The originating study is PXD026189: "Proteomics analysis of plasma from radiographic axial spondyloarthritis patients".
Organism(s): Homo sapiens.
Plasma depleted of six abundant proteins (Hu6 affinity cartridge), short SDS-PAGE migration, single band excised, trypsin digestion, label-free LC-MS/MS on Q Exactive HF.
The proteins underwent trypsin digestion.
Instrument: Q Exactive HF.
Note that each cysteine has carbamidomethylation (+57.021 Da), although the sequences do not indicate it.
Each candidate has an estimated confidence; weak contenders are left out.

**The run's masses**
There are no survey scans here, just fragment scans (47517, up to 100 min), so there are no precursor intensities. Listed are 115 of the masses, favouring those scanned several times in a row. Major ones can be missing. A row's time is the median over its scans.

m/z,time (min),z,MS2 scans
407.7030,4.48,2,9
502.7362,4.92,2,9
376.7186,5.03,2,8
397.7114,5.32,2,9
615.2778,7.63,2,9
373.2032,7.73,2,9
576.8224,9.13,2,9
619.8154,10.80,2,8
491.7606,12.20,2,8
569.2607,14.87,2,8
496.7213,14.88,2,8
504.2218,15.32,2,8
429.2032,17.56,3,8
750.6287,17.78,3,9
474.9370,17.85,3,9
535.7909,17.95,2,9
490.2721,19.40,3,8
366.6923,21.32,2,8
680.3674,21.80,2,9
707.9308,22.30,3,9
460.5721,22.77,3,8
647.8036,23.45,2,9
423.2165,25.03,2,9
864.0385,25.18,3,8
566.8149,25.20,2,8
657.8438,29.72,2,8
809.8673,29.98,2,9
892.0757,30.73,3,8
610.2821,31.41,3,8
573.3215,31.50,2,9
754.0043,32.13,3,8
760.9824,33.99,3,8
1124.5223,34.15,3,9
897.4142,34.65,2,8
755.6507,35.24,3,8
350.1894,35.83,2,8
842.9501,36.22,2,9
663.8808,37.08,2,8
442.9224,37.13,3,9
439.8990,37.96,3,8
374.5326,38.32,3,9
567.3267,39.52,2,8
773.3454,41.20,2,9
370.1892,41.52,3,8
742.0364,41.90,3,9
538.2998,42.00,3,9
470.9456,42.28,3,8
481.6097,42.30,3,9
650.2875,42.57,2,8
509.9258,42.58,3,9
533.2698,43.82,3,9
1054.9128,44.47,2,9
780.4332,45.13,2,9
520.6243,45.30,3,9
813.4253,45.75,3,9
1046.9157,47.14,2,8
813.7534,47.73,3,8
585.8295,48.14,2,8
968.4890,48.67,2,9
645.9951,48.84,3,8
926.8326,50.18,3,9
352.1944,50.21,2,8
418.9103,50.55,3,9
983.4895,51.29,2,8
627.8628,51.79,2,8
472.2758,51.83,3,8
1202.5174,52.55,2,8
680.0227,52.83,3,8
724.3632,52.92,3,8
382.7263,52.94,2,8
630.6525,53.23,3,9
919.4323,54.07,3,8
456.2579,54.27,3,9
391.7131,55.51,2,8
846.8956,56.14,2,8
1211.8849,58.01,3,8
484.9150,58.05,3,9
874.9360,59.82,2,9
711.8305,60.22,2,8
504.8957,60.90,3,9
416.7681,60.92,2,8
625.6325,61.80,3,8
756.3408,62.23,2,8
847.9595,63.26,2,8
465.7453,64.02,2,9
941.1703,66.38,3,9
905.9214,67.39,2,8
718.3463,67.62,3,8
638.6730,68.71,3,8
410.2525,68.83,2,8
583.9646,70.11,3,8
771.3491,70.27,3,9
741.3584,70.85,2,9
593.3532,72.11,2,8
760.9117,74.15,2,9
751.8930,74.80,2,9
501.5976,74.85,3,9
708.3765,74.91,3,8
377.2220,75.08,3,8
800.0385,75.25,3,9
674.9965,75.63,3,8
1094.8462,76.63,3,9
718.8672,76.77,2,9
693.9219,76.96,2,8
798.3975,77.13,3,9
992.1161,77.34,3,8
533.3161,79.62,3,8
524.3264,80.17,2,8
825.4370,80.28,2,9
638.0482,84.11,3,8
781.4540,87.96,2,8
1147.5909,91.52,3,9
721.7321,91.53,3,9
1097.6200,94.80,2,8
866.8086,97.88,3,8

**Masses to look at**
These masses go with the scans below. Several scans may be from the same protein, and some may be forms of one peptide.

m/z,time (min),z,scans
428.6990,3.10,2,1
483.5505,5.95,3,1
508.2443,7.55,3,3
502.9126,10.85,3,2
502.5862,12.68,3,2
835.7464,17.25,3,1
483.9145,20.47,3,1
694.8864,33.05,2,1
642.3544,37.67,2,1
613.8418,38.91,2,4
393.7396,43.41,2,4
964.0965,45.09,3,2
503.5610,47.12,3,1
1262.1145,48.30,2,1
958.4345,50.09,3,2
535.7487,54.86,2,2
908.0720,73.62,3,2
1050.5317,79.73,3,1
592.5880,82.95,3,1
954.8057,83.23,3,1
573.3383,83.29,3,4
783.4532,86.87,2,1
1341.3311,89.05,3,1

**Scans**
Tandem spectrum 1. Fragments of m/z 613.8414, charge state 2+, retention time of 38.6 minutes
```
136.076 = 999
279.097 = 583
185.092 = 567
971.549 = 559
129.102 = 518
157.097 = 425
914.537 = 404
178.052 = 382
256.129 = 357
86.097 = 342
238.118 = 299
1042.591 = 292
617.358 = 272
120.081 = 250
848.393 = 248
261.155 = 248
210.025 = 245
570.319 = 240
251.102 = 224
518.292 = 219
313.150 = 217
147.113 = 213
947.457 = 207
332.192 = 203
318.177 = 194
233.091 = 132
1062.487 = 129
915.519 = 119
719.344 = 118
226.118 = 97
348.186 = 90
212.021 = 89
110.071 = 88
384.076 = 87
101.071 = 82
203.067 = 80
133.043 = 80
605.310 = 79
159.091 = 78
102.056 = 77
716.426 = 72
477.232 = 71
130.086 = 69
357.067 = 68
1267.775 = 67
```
Explained peaks: 86.097 = imm(L/I), 129.102 = y1-H2O, 130.086 = y1-NH3, 147.113 = y1, 157.097 = a2, 185.092 = b2, 226.118 = int(PAG), 238.118 = b3-H2O, 256.129 = b3, 261.155 = y3, 313.150 = b4, 318.177 = y4, 518.292 = y6, 570.319 = y13^2+, 617.358 = y7, 716.426 = y8, 914.537 = y10, 971.549 = y11, 1042.591 = y12
Sequence: SPAGPTVVSIGGGK
Confidence in the match: 0.99
From: Dopamine beta-hydroxylase (DBH, P09172)

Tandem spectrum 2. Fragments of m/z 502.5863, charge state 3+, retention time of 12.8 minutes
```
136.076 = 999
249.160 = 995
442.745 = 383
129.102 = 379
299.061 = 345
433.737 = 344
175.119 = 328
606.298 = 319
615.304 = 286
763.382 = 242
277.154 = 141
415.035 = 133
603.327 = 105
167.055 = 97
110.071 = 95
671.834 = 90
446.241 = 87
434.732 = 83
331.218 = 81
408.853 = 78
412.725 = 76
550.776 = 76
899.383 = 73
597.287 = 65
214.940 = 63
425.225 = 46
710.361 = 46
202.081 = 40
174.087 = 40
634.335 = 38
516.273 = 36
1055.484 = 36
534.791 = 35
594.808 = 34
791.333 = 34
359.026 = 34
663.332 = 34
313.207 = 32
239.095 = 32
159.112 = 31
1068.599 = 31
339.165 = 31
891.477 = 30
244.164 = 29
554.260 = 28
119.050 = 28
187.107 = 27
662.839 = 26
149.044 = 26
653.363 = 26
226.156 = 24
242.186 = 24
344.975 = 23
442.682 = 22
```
Explained peaks: 136.076 = imm(Y), 175.119 = y1, 249.160 = a2, 277.154 = b2, 313.207 = y2-H2O, 331.218 = y2, 433.737 = y7-H2O^2+, 442.745 = y7^2+, 446.241 = y3, 550.776 = y9^2+, 606.298 = y10-H2O^2+, 615.304 = y10^2+, 662.839 = y11-H2O^2+, 663.332 = y11-NH3^2+, 671.834 = y11^2+
Sequence: YIETDPANRDRR
Confidence in the match: 0.99
From: Gelsolin (GSN, P06396)

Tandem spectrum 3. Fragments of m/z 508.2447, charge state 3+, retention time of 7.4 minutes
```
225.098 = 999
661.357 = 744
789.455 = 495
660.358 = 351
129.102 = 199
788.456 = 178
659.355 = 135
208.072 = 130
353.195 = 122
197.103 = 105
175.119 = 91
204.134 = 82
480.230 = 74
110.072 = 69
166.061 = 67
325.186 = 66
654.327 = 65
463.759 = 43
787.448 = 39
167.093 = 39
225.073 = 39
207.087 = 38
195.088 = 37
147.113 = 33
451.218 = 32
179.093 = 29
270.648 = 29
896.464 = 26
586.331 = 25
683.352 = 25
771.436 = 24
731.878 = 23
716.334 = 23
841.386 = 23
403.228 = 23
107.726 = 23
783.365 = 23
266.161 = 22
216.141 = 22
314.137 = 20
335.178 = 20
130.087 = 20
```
Explained peaks: 110.072 = imm(H), 175.119 = y1, 270.648 = y4^2+, 314.137 = b5^2+, 403.228 = y3, 480.230 = b4, 654.327 = y5, 783.365 = y6, 896.464 = y7
Sequence: ERGHM[Oxidation]LENHVER
Confidence in the match: 0.90
From: Inter-alpha-trypsin inhibitor heavy chain H1 (ITIH1, P19827)

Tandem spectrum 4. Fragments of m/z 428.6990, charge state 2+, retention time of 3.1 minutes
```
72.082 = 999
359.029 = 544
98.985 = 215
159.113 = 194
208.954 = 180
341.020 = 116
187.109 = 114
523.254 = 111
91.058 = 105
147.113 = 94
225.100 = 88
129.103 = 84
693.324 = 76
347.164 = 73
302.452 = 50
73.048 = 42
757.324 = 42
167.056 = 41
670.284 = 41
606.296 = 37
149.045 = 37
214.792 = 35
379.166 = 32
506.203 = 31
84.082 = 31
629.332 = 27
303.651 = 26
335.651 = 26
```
Explained peaks: 72.082 = imm(V), 84.082 = imm(K-NH3), 129.103 = y1-H2O, 147.113 = y1, 159.113 = a2, 187.109 = b2, 303.651 = y5-CH4SO^2+, 335.651 = y5^2+, 347.164 = y6-CH4SO^2+, 379.166 = y6^2+, 523.254 = y4, 606.296 = y5-CH4SO, 693.324 = y6-CH4SO, 757.324 = y6
Sequence: VSM[Oxidation]M[Oxidation]QTK
Confidence in the match: 0.99
From: Heparin cofactor 2 (SERPIND1, P05546)

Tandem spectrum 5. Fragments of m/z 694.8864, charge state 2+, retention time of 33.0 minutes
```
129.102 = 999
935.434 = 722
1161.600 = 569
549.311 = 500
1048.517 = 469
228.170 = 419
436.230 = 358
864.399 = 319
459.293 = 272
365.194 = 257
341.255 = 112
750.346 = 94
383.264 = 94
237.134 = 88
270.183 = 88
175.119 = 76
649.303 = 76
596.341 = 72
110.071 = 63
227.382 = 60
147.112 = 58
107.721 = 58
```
Explained peaks: 175.119 = y1, 228.170 = b2, 341.255 = b3, 649.303 = y5, 864.399 = y7, 935.434 = y8, 1048.517 = y9, 1161.600 = y10
Sequence: VKLIANTLCNSR
Confidence in the match: 0.99
From: Factor VII-activating protease (HABP2, Q14520)

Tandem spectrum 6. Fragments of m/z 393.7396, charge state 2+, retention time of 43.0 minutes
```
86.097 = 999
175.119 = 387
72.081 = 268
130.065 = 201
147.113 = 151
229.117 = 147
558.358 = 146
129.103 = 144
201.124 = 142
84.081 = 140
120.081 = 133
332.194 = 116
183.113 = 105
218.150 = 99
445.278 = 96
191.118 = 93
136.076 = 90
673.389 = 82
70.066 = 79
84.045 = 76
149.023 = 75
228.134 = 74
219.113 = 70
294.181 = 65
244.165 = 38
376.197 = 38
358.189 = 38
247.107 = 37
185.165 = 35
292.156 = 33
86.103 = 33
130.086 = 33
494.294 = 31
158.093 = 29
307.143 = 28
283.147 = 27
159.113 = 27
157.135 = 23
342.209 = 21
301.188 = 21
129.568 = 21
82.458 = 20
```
Explained peaks: 84.081 = imm(K-NH3), 86.097 = imm(L/I), 129.103 = y1-H2O, 130.086 = y1-NH3, 147.113 = y1, 201.124 = a2, 218.150 = y2, 228.134 = int(LN), 229.117 = b2, 332.194 = y3, 342.209 = b3, 445.278 = y4, 558.358 = y5, 673.389 = y6
Sequence: LN[Deamidated]ILNAK
Confidence in the match: 0.99
From: Heparin cofactor 2 (SERPIND1, P05546)

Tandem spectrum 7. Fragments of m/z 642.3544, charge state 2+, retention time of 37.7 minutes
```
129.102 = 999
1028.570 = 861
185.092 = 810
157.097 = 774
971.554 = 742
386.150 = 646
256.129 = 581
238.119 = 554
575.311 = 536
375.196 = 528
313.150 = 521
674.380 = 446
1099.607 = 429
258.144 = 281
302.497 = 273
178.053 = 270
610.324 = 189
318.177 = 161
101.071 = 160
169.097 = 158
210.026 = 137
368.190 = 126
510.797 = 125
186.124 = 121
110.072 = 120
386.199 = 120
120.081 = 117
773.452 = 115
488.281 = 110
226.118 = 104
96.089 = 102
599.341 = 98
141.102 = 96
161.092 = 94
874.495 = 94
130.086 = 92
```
Relative to scan 1, the neutral mass is about 57.03 Da heavier. Shared peaks include that scan's b2, b3 and b4. Moved by the same mass: scan 1's y3 to 318.177 (y4 here), y4 to 375.196 (y5 here), y6 to 575.311 (y7 here), y7 to 674.380 (y8 here), y8 to 773.452 (y9 here).
Explained peaks: 141.102 = int(PA-CO), 157.097 = a2, 169.097 = int(PA), 185.092 = b2, 186.124 = y2-H2O, 226.118 = int(PAG), 238.119 = b3-H2O, 256.129 = b3, 258.144 = int(SIG), 313.150 = b4, 318.177 = y4, 375.196 = y5, 488.281 = y6, 575.311 = y7, 610.324 = b7, 674.380 = y8, 773.452 = y9, 874.495 = y10, 971.554 = y11, 1028.570 = y12, 1099.607 = y13
Sequence: SPAGPTVVSIGGGKG
Confidence in the match: 0.99
From: Dopamine beta-hydroxylase (DBH, P09172)

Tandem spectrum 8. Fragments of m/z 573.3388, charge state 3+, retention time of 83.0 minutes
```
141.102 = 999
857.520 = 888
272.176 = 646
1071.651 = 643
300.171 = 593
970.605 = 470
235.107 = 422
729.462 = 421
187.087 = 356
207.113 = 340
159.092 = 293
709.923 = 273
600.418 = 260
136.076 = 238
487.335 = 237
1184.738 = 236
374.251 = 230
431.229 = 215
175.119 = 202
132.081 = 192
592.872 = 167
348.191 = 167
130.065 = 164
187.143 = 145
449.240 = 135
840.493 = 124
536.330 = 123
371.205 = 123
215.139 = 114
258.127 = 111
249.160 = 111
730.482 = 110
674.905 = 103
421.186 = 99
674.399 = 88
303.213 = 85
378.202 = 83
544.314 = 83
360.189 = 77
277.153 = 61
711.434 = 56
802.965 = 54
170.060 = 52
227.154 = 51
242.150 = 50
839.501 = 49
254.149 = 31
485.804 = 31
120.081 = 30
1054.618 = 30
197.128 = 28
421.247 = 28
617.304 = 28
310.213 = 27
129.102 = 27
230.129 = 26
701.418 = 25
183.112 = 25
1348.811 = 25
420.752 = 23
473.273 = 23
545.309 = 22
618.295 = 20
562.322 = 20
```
Explained peaks: 136.076 = imm(Y), 159.092 = imm(W), 175.119 = y1, 187.143 = int(LT-CO), 197.128 = int(LT-H2O), 207.113 = int(AY-CO), 215.139 = int(LT), 235.107 = int(AY), 242.150 = int(IQ), 249.160 = int(YL-CO), 272.176 = a2, 277.153 = int(YL), 300.171 = b2, 303.213 = y2, 348.191 = int(AYL), 360.189 = int(YLT-H2O), 371.205 = b3, 374.251 = y3, 378.202 = int(YLT), 420.752 = y7-NH3^2+, 421.186 = int(WAY), 449.240 = int(AYLT), 485.804 = y8^2+, 487.335 = y4, 536.330 = y9^2+, 592.872 = y10^2+, 600.418 = y5, 674.399 = y11^2+, 674.905 = y11^2+ isotope, 709.923 = y12^2+, 729.462 = y6, 802.965 = y13^2+, 840.493 = y7-NH3, 857.520 = y7, 970.605 = y8, 1054.618 = y9-NH3, 1071.651 = y9, 1184.738 = y10
Sequence: LWAYLTIQELLAKR
Confidence in the match: 0.99
From: Inter-alpha-trypsin inhibitor heavy chain H1 (ITIH1, P19827)

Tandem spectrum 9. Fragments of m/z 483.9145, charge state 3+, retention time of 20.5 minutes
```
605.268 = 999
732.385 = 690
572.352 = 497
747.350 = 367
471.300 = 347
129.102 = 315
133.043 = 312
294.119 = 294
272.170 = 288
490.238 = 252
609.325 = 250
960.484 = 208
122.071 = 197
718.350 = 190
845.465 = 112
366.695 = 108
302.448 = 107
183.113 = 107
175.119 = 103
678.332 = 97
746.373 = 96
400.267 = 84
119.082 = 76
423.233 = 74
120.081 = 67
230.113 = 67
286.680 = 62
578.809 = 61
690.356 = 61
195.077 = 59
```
Explained peaks: 175.119 = y1, 366.695 = y6^2+, 423.233 = y7^2+, 605.268 = b5, 718.350 = b6, 732.385 = y6, 845.465 = y7, 960.484 = b8
Sequence: LESM[Oxidation]QLELDSLR
Confidence in the match: 0.75
Not ruled out: none of these, 0.25
From: Coiled-coil domain-containing protein 183 (CCDC183, Q5T5S1), if the peptide is right

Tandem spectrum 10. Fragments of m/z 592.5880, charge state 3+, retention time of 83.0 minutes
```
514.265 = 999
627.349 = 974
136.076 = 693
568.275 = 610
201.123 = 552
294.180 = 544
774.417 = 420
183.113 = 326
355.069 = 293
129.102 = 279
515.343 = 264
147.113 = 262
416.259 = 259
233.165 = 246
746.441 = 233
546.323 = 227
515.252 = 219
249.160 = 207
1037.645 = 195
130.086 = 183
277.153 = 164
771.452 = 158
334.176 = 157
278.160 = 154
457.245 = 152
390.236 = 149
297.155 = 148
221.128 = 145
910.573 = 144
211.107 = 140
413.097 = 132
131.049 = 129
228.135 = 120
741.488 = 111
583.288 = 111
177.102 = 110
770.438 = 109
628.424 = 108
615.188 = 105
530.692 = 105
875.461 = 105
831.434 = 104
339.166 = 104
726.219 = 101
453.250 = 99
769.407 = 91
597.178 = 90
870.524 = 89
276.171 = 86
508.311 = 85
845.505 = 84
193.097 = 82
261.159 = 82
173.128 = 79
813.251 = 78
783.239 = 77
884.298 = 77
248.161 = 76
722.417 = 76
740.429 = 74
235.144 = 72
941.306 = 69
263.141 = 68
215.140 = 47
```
Explained peaks: 129.102 = y1-H2O, 130.086 = y1-NH3, 136.076 = imm(Y), 147.113 = y1, 276.171 = y2-H2O, 277.153 = y2-NH3, 294.180 = y2, 334.176 = int(LGY), 457.245 = y3, 514.265 = y4, 627.349 = y5, 774.417 = y6, 875.461 = y7
Sequence: EVQGFESATFLGYFK with an iron(III) ion in place of three protons (+52.911 Da) (unlocalised)
Confidence in the match: 0.90
From: Gelsolin (GSN, P06396)

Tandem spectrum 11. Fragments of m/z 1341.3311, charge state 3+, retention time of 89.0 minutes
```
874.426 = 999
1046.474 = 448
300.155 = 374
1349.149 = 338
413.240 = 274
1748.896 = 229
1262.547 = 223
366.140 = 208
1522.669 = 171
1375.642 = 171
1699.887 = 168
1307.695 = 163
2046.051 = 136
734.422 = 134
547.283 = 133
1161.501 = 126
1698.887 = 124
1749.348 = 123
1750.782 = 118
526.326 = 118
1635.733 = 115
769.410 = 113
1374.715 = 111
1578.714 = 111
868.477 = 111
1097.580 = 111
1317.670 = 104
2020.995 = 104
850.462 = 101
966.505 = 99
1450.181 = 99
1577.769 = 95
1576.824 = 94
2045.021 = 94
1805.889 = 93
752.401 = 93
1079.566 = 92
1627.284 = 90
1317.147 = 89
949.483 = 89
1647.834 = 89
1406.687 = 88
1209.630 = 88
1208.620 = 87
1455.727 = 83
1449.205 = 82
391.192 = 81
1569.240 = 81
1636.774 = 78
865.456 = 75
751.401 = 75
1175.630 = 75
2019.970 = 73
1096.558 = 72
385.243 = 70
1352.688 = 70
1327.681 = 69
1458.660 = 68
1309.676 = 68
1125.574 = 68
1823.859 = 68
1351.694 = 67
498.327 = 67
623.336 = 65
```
Explained peaks: 300.155 = b3, 385.243 = a4, 391.192 = y3, 413.240 = b4, 498.327 = a5, 526.326 = b5, 547.283 = y5, 623.336 = b6-NH3, 751.401 = b7-H2O, 769.410 = b7, 850.462 = b8-H2O, 868.477 = b8, 874.426 = y8, 1046.474 = y10, 1097.580 = a10, 1125.574 = b10, 1161.501 = y11, 1262.547 = y12, 1307.695 = b12-H2O, 1317.147 = y25-CH4SO^2+, 1349.149 = y25^2+, 1375.642 = y13, 1449.205 = y27^2+, 1522.669 = y14, 1569.240 = y29-NH3^2+, 1577.769 = y29^2+, 1627.284 = y30^2+, 1635.733 = y15, 1647.834 = b15-NH3, 2019.970 = y19
Sequence: GIEILNQ[Deamidated]VQESLPELSNHASILIM[Oxidation]LTDGDPTEGVTDR
Confidence in the match: 0.50
Not ruled out: GIEILN[Deamidated]QVQESLPELSNHASILIM[Oxidation]LTDGDPTEGVTDR, 0.40
From: Inter-alpha-trypsin inhibitor heavy chain H1 (ITIH1, P19827)

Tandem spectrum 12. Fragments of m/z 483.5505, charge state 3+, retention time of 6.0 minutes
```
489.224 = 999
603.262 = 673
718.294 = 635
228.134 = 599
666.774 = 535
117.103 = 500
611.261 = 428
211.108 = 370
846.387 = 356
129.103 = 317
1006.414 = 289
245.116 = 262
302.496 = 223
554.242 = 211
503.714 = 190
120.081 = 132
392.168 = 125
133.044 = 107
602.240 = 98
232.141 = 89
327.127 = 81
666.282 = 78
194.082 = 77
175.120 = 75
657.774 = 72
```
Explained peaks: 133.044 = imm(C(cam)), 175.120 = y1, 211.108 = b2-NH3, 228.134 = b2, 232.141 = y2, 245.116 = y4^2+, 392.168 = y3, 489.224 = y4, 503.714 = y8^2+, 554.242 = y9^2+, 603.262 = b5, 611.261 = y10^2+, 666.282 = y11-H2O^2+, 666.774 = y11-NH3^2+, 718.294 = y6, 846.387 = b7, 1006.414 = y8
Sequence: VQNTCKDNPCGR
Confidence in the match: 0.99
From: Factor VII-activating protease (HABP2, Q14520)

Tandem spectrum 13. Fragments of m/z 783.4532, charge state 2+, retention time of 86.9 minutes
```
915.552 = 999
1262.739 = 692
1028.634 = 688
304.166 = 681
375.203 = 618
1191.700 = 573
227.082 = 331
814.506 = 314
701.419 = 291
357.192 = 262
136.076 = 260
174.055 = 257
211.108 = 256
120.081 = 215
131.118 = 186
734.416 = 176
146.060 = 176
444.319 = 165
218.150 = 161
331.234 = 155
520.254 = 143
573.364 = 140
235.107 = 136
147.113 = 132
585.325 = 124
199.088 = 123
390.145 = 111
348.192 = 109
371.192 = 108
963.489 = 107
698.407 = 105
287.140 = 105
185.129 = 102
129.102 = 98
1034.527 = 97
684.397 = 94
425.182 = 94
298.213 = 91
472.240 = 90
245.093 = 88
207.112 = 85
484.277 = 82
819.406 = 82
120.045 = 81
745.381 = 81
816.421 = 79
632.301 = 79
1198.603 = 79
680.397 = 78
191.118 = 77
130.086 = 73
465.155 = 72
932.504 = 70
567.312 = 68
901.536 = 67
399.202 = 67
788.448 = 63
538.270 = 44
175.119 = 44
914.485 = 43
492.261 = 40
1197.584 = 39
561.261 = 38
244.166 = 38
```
Explained peaks: 129.102 = y1-H2O, 130.086 = y1-NH3, 136.076 = imm(Y), 147.113 = y1, 185.129 = int(LA), 207.112 = int(AY-CO), 218.150 = y2, 235.107 = int(AY), 298.213 = int(LLA), 304.166 = b2, 331.234 = y3, 348.192 = int(AYL), 357.192 = b3-H2O, 371.192 = int(IQE), 375.203 = b3, 425.182 = int(W[Trp->Kynurenin]AY), 444.319 = y4, 472.240 = int(TIQE), 484.277 = int(IQEL), 520.254 = b4-H2O, 538.270 = b4, 573.364 = y5, 684.397 = y6-NH3, 701.419 = y6, 814.506 = y7, 915.552 = y8, 1028.634 = y9, 1191.700 = y10, 1262.739 = y11
Sequence: LW[Trp->Kynurenin]AYLTIQELLAK
Confidence in the match: 0.90
From: Inter-alpha-trypsin inhibitor heavy chain H1 (ITIH1, P19827)

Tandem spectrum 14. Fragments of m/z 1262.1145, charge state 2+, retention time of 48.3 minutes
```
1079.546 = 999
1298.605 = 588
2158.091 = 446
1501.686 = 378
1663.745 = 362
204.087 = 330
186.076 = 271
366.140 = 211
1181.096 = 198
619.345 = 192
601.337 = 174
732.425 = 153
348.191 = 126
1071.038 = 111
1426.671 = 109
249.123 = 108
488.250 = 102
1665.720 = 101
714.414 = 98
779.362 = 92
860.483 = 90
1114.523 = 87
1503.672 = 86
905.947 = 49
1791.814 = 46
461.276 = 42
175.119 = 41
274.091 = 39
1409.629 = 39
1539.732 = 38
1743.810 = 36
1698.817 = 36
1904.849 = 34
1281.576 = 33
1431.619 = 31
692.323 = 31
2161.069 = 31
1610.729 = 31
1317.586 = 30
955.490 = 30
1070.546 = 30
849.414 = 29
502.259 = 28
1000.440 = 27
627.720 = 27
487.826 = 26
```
Explained peaks: 175.119 = y1, 186.076 = ox HexNAc-H2O, 204.087 = ox HexNAc, 249.123 = b2, 348.191 = b3, 366.140 = ox HexHexNAc, 461.276 = b4, 601.337 = b6-H2O, 619.345 = b6, 692.323 = y6, 714.414 = b7-H2O, 732.425 = b7, 779.362 = y7, 849.414 = y16^2+, 860.483 = b8, 905.947 = y17^2+, 955.490 = y18^2+, 1000.440 = y9-NH3, 1079.546 = Y0^2+, 1114.523 = y10, 1181.096 = Y1^2+, 1281.576 = y12-NH3, 1298.605 = y12, 1409.629 = y13-NH3, 1426.671 = y13, 1539.732 = y14, 2158.091 = Y0
Sequence: TFVLSALQPSPTHSSSNTQR and O-linked sugar of composition HexNAc1Hex1 (+365.132 Da), position not fixed by the fragments
Confidence in the match: 0.90
From: Inter-alpha-trypsin inhibitor heavy chain H1 (ITIH1, P19827)

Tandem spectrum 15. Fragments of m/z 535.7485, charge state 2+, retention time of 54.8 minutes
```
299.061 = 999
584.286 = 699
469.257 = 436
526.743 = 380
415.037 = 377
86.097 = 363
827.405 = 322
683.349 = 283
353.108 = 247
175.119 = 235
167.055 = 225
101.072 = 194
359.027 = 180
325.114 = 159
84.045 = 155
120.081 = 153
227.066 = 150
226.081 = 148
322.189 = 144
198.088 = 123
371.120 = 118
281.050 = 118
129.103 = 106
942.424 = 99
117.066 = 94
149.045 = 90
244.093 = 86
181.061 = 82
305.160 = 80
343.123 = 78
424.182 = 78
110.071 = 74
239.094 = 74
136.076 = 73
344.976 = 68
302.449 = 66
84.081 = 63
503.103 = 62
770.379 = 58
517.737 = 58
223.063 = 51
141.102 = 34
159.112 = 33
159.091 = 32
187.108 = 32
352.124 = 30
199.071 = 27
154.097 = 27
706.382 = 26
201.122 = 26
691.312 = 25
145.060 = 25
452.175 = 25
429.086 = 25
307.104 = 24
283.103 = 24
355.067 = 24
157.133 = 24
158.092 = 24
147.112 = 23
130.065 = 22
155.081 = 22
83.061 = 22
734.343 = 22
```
Explained peaks: 84.045 = imm(Q-NH3), 101.072 = a1, 117.066 = int(GS-CO), 120.081 = imm(F), 145.060 = int(GS), 158.092 = y1-NH3, 159.112 = int(SV-CO), 175.119 = y1, 187.108 = int(SV), 226.081 = b2-H2O, 227.066 = b2-NH3, 244.093 = b2, 283.103 = b3-H2O, 305.160 = y2-NH3, 322.189 = y2, 371.120 = b4-NH3, 469.257 = y3, 526.743 = precursor-H2O^2+, 584.286 = y4, 683.349 = y5, 770.379 = y6, 827.405 = y7, 942.424 = y8
Sequence: QDGSVDFFR
Confidence in the match: 0.99
From: Ficolin-3 (FCN3, O75636)

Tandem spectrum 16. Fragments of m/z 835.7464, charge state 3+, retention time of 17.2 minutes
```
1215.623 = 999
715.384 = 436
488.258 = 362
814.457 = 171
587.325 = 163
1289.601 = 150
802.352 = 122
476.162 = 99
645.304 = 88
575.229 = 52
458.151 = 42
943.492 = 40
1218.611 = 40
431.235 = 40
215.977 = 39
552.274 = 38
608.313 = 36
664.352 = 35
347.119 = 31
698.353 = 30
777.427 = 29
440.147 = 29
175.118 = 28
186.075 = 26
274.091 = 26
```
Explained peaks: no ion series assigned
Sequence: none found

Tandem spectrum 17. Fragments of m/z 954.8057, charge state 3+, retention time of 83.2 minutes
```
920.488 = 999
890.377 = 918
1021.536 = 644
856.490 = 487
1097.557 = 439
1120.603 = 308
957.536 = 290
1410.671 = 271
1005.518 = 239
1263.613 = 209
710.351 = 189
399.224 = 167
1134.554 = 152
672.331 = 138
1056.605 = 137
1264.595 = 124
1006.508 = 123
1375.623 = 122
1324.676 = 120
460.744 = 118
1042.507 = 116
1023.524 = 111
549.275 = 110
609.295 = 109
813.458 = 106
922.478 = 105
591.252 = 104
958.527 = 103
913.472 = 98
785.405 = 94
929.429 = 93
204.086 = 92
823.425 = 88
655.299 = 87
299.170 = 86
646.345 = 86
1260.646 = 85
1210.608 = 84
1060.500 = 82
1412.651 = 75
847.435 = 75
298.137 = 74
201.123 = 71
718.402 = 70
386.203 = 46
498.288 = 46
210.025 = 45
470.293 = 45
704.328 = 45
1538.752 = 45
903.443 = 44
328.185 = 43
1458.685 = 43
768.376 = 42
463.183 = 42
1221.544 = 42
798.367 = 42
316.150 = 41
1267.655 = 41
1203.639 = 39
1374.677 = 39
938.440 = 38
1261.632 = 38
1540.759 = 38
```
Explained peaks: 298.137 = int(SLD-H2O), 299.170 = b3, 316.150 = int(SLD), 386.203 = b4, 399.224 = int(PLTS), 460.744 = y8^2+, 463.183 = int(M[Oxidation]SLD), 609.295 = y5, 646.345 = y6-CH4SO, 655.299 = b7-NH3, 672.331 = b7, 710.351 = y6, 768.376 = b8-NH3, 785.405 = b8, 823.425 = y7, 856.490 = y8-CH4SO, 903.443 = y8-NH3, 913.472 = b9, 920.488 = y8, 957.536 = y9-CH4SO, 1021.536 = y9, 1042.507 = b10-H2O, 1056.605 = y10-CH4SO, 1060.500 = b10, 1120.603 = y10, 1260.646 = b12, 1267.655 = y11, 1324.676 = y12
Sequence: ANLSSQALQM[Oxidation]SLDYGFVTPLTSM[Oxidation]SIR
Confidence in the match: 0.99
From: Inter-alpha-trypsin inhibitor heavy chain H1 (ITIH1, P19827)

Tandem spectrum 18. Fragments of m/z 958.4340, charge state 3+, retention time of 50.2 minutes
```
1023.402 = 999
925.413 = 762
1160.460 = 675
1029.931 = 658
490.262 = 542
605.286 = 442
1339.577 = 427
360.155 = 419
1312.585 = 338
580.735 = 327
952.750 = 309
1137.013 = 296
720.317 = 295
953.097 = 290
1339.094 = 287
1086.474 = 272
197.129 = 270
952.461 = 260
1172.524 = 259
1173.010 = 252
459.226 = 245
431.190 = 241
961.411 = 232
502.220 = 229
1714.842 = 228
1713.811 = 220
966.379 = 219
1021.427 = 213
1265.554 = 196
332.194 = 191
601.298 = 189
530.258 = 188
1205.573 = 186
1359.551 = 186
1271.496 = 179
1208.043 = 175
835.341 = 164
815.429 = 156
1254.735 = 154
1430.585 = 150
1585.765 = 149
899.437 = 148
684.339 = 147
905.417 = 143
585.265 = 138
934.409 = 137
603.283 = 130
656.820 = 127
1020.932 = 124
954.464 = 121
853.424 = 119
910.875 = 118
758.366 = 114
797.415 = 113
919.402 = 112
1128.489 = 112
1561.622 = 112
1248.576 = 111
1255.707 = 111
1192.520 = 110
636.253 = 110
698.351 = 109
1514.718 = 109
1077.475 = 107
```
Explained peaks: 197.129 = b2, 332.194 = y3, 360.155 = int(PFD), 431.190 = int(PFDA), 459.226 = b4, 490.262 = y5, 530.258 = b5, 580.735 = y11^2+, 601.298 = b6, 605.286 = y6, 636.253 = y12-NH3^2+, 656.820 = b13^2+, 684.339 = b7-H2O, 720.317 = y7, 797.415 = b8-H2O, 815.429 = b8, 835.341 = y8, 910.875 = y18^2+, 925.413 = y27^3+, 952.750 = precursor-NH3^3+, 954.464 = b19^2+, 961.411 = y19^2+, 966.379 = y9, 1020.932 = y20-H2O^2+, 1021.427 = y20-NH3^2+, 1023.402 = y10, 1029.931 = y20^2+, 1077.475 = b21^2+, 1086.474 = y21^2+, 1128.489 = y22-NH3^2+, 1137.013 = y22^2+, 1160.460 = y11, 1172.524 = y23^2+, 1192.520 = b23^2+, 1208.043 = y24^2+, 1265.554 = y25^2+, 1271.496 = y12-NH3, 1339.094 = y26^2+, 1359.551 = y13, 1430.585 = y14, 1514.718 = b15, 1561.622 = y15, 1585.765 = b16, 1713.811 = b17
Sequence: VPFDAATLHTSTAMAAQHGMDDDGTGQK
Confidence in the match: 0.99
From: Gelsolin (GSN, P06396)

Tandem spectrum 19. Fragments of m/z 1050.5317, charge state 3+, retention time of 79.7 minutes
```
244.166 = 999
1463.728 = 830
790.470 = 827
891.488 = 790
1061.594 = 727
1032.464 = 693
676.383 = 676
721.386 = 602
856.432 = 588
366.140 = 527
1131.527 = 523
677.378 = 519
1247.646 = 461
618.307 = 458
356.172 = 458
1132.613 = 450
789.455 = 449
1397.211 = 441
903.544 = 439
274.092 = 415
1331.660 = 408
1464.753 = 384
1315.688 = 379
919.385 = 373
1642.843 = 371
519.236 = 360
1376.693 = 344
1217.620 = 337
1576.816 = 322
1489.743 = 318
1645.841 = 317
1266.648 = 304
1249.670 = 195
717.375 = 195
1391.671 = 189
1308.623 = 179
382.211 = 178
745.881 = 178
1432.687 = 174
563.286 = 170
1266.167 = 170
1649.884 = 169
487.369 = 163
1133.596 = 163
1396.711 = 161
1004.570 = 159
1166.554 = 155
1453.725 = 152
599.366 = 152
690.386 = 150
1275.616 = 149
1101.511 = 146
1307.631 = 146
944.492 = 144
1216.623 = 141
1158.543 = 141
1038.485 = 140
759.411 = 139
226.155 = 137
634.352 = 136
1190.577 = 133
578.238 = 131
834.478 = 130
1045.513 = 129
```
Explained peaks: 226.155 = y2-H2O, 244.166 = y2, 356.172 = b3, 519.236 = b4, 599.366 = y5, 618.307 = b5, 717.375 = b6, 1216.623 = y22^2+, 1266.167 = y23^2+, 1275.616 = b23^2+, 1315.688 = y24^2+, 1397.211 = y25^2+
Sequence: FAHYVVTSQVVN[Deamidated]TANEAREVAFDLEIPK as its M+1 isotope
Confidence in the match: 0.50
Not ruled out: FAHYVVTSQ[Deamidated]VVNTANEAREVAFDLEIPK as its M+1 isotope, 0.10; none of these, 0.40
From: Inter-alpha-trypsin inhibitor heavy chain H1 (ITIH1, P19827), if the peptide is right

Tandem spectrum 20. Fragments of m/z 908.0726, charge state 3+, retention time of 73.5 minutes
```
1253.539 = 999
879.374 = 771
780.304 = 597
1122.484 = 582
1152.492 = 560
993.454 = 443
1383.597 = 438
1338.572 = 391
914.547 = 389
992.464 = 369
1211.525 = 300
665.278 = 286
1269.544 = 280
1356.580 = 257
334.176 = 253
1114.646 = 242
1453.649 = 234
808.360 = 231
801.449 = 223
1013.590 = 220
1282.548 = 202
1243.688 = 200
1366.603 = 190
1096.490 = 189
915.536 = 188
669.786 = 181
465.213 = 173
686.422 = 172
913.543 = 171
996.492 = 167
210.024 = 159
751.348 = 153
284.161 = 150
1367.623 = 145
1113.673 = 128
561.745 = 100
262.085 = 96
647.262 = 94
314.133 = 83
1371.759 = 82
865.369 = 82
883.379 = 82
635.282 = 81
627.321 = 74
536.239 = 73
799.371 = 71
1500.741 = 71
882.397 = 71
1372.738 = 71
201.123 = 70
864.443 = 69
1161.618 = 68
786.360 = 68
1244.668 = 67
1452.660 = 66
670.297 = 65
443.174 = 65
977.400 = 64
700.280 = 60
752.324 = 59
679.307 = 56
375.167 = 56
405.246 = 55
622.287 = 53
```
Explained peaks: 201.123 = int(SI), 262.085 = int(TC), 375.167 = int(ITC), 536.239 = y4, 561.745 = b11^2+, 622.287 = b6, 635.282 = b12^2+, 647.262 = y5-H2O, 665.278 = y5, 669.786 = b13-H2O^2+, 679.307 = b7, 780.304 = y6, 808.360 = b8, 865.369 = b9, 879.374 = y7, 992.464 = y8, 993.454 = b10, 1122.484 = b11, 1152.492 = y9, 1253.539 = y10, 1269.544 = b12, 1338.572 = b13-H2O, 1356.580 = b13, 1366.603 = y11, 1452.660 = b14-NH3, 1453.649 = y12
Sequence: ADVQAHGEGQEFSITCLVDEEEMK
Confidence in the match: 0.99
From: Inter-alpha-trypsin inhibitor heavy chain H1 (ITIH1, P19827)

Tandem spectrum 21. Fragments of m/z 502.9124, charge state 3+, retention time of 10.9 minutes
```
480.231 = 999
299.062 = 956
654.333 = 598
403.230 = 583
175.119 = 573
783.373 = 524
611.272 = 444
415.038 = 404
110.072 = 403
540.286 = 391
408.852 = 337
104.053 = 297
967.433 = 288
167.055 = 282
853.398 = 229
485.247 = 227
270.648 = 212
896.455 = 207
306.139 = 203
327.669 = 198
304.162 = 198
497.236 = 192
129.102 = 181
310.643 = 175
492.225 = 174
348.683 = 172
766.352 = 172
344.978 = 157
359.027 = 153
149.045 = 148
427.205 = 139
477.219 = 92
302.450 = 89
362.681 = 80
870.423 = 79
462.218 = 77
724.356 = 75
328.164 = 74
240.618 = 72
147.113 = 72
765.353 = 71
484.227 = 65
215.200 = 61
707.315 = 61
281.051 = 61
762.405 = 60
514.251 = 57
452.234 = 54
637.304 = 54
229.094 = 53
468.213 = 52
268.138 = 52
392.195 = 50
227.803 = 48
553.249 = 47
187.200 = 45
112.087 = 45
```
Against scan 3, this peptide measures about 16.00 Da lighter. Recurring here: scan 3's b4, y1, y3, y4^2+, y5, y6 and y7. Moved by the same mass, divided by the ion's charge: that scan's b5^2+ to 306.139.
Explained peaks: 104.053 = imm(M), 110.072 = imm(H), 112.087 = imm(R-NH3), 175.119 = y1, 240.618 = b4^2+, 268.138 = b2-H2O, 270.648 = y4^2+, 304.162 = y2, 306.139 = b5^2+, 327.669 = y5^2+, 362.681 = b6^2+, 392.195 = y6^2+, 403.230 = y3, 427.205 = b7^2+, 452.234 = a4, 462.218 = b4-H2O, 480.231 = b4, 484.227 = b8^2+, 497.236 = precursor-NH3^3+, 514.251 = y8^2+, 540.286 = y4, 611.272 = b5, 637.304 = y5-NH3, 654.333 = y5, 724.356 = b6, 766.352 = y6-NH3, 783.373 = y6, 853.398 = b7, 896.455 = y7, 967.433 = b8
Sequence: ERGHMLENHVER
Confidence in the match: 0.99
From: Inter-alpha-trypsin inhibitor heavy chain H1 (ITIH1, P19827)

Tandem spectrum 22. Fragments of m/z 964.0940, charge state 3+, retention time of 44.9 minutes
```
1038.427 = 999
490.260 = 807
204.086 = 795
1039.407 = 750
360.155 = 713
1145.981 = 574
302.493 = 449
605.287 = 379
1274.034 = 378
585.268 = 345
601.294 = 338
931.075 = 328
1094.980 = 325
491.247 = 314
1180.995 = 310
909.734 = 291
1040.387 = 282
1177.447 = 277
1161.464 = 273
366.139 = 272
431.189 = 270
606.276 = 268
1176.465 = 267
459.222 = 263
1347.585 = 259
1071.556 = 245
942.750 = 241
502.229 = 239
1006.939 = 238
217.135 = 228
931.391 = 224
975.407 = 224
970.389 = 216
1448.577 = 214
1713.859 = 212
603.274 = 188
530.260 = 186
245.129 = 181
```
Relative to scan 18, this peptide measures about 16.98 Da heavier. Shared peaks include that scan's b4, b5 and b6. Shifted by that mass, divided by the ion's charge: scan 18's y10 to 1040.387, y11 to 1177.447, y20^2+ to 1038.427, y21^2+ to 1094.980, y23^2+ to 1180.995.
Explained peaks: 360.155 = int(PFD), 459.222 = b4, 491.247 = y5, 502.229 = int(PFDAA), 530.260 = b5, 601.294 = b6, 606.276 = y6, 931.075 = y27^3+, 1038.427 = y20^2+, 1040.387 = y10, 1094.980 = y21^2+, 1177.447 = y11, 1180.995 = y23^2+, 1274.034 = y25^2+, 1347.585 = y26^2+, 1713.859 = b17
Sequence: VPFDAATLHTSTAMAAQHGM[Oxidation]DDDGTGQ[Deamidated]K
Confidence in the match: 0.60
Not ruled out: VPFDAATLHTSTAMAAQ[Deamidated]HGM[Oxidation]DDDGTGQK, 0.20; none of these, 0.20
From: Gelsolin (GSN, P06396), if the peptide is right

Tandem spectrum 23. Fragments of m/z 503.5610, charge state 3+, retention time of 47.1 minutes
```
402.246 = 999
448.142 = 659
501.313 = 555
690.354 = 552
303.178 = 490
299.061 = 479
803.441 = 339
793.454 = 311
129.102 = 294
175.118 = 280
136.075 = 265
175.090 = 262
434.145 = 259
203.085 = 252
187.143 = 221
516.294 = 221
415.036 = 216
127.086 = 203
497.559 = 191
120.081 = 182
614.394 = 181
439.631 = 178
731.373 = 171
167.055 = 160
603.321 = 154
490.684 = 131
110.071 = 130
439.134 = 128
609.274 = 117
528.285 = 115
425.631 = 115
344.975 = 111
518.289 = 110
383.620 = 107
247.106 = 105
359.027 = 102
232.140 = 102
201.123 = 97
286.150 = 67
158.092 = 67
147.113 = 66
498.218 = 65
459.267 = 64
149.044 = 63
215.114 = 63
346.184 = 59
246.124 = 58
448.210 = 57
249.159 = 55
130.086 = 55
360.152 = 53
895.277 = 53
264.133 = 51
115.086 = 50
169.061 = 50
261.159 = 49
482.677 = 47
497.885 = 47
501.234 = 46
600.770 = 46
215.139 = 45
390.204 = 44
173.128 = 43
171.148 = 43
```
Explained peaks: 136.075 = imm(Y), 158.092 = y1-NH3, 175.118 = y1, 215.114 = y2-NH3, 232.140 = y2, 264.133 = a2, 286.150 = y3-NH3, 303.178 = y3, 402.246 = y4, 497.559 = precursor-H2O^3+, 497.885 = precursor-NH3^3+, 498.218 = precursor-NH3^3+ isotope, 501.313 = y5, 600.770 = y11-NH3^2+, 609.274 = y11^2+, 614.394 = y6, 895.277 = b7
Sequence: QYYEGSEIVVAGR with a calcium ion in place of two protons (+37.947 Da) (unlocalised)
Confidence in the match: 0.90
From: Inter-alpha-trypsin inhibitor heavy chain H1 (ITIH1, P19827)

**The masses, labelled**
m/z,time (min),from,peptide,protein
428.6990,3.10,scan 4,VSM[Oxidation]M[Oxidation]QTK,SERPIND1
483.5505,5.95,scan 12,VQNTCKDNPCGR,HABP2
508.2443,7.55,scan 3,ERGHM[Oxidation]LENHVER,ITIH1
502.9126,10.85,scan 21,ERGHMLENHVER,ITIH1
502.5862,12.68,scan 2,YIETDPANRDRR,GSN
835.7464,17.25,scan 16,unlabelled,-
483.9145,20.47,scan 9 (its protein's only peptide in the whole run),LESM[Oxidation]QLELDSLR (uncertain),"CCDC183, if the peptide is right (rests on one peptide)"
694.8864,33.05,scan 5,VKLIANTLCNSR,HABP2
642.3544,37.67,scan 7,SPAGPTVVSIGGGKG,DBH
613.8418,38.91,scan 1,SPAGPTVVSIGGGK,DBH
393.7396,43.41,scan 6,LN[Deamidated]ILNAK,SERPIND1
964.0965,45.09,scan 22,VPFDAATLHTSTAMAAQHGM[Oxidation]DDDGTGQ[Deamidated]K (uncertain),"GSN, if the peptide is right"
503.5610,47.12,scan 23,QYYEGSEIVVAGR + a calcium ion in place of two protons (+37.947 Da) (site open),ITIH1
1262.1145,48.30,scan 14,"TFVLSALQPSPTHSSSNTQR plus O-linked sugar of composition HexNAc1Hex1 (+365.132 Da), site not determined",ITIH1
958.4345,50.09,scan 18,VPFDAATLHTSTAMAAQHGMDDDGTGQK,GSN
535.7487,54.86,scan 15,QDGSVDFFR,FCN3
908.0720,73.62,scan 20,ADVQAHGEGQEFSITCLVDEEEMK,ITIH1
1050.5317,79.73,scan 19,FAHYVVTSQVVN[Deamidated]TANEAREVAFDLEIPK as its M+1 isotope (uncertain),"ITIH1, if the peptide is right"
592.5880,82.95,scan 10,"EVQGFESATFLGYFK plus an iron(III) ion in place of three protons (+52.911 Da), site not determined",GSN
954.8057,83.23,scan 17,ANLSSQALQM[Oxidation]SLDYGFVTPLTSM[Oxidation]SIR,ITIH1
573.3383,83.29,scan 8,LWAYLTIQELLAKR,ITIH1
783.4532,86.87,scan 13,LW[Trp->Kynurenin]AYLTIQELLAK,ITIH1
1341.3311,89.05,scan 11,GIEILNQ[Deamidated]VQESLPELSNHASILIM[Oxidation]LTDGDPTEGVTDR (site uncertain),ITIH1

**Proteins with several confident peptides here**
- Scans 1 and 7: 2 peptides of Dopamine beta-hydroxylase (DBH, P09172). These scans cover residues 603-617 of its 617 residues.
- Scans 2, 10 and 18: 3 peptides of Gelsolin (GSN, P06396). These scans cover residues 148-162, 420-447 and 730-741 of its 782 residues. Scan 22 may belong here too.
- Scans 3, 8, 11, 13, 14, 17, 20, 21 and 23: 8 peptides of Inter-alpha-trypsin inhibitor heavy chain H1 (ITIH1, P19827). These scans cover residues 377-413, 502-514, 525-548, 553-578, 587-612 and 642-661 of its 911 residues. Scan 19 may belong here too.
- Scans 4 and 6: 2 peptides of Heparin cofactor 2 (SERPIND1, P05546). These scans cover residues 126-132 and 323-329 of its 499 residues.
- Scans 5 and 12: 2 peptides of Factor VII-activating protease (HABP2, Q14520). These scans cover residues 111-122 and 469-480 of its 560 residues.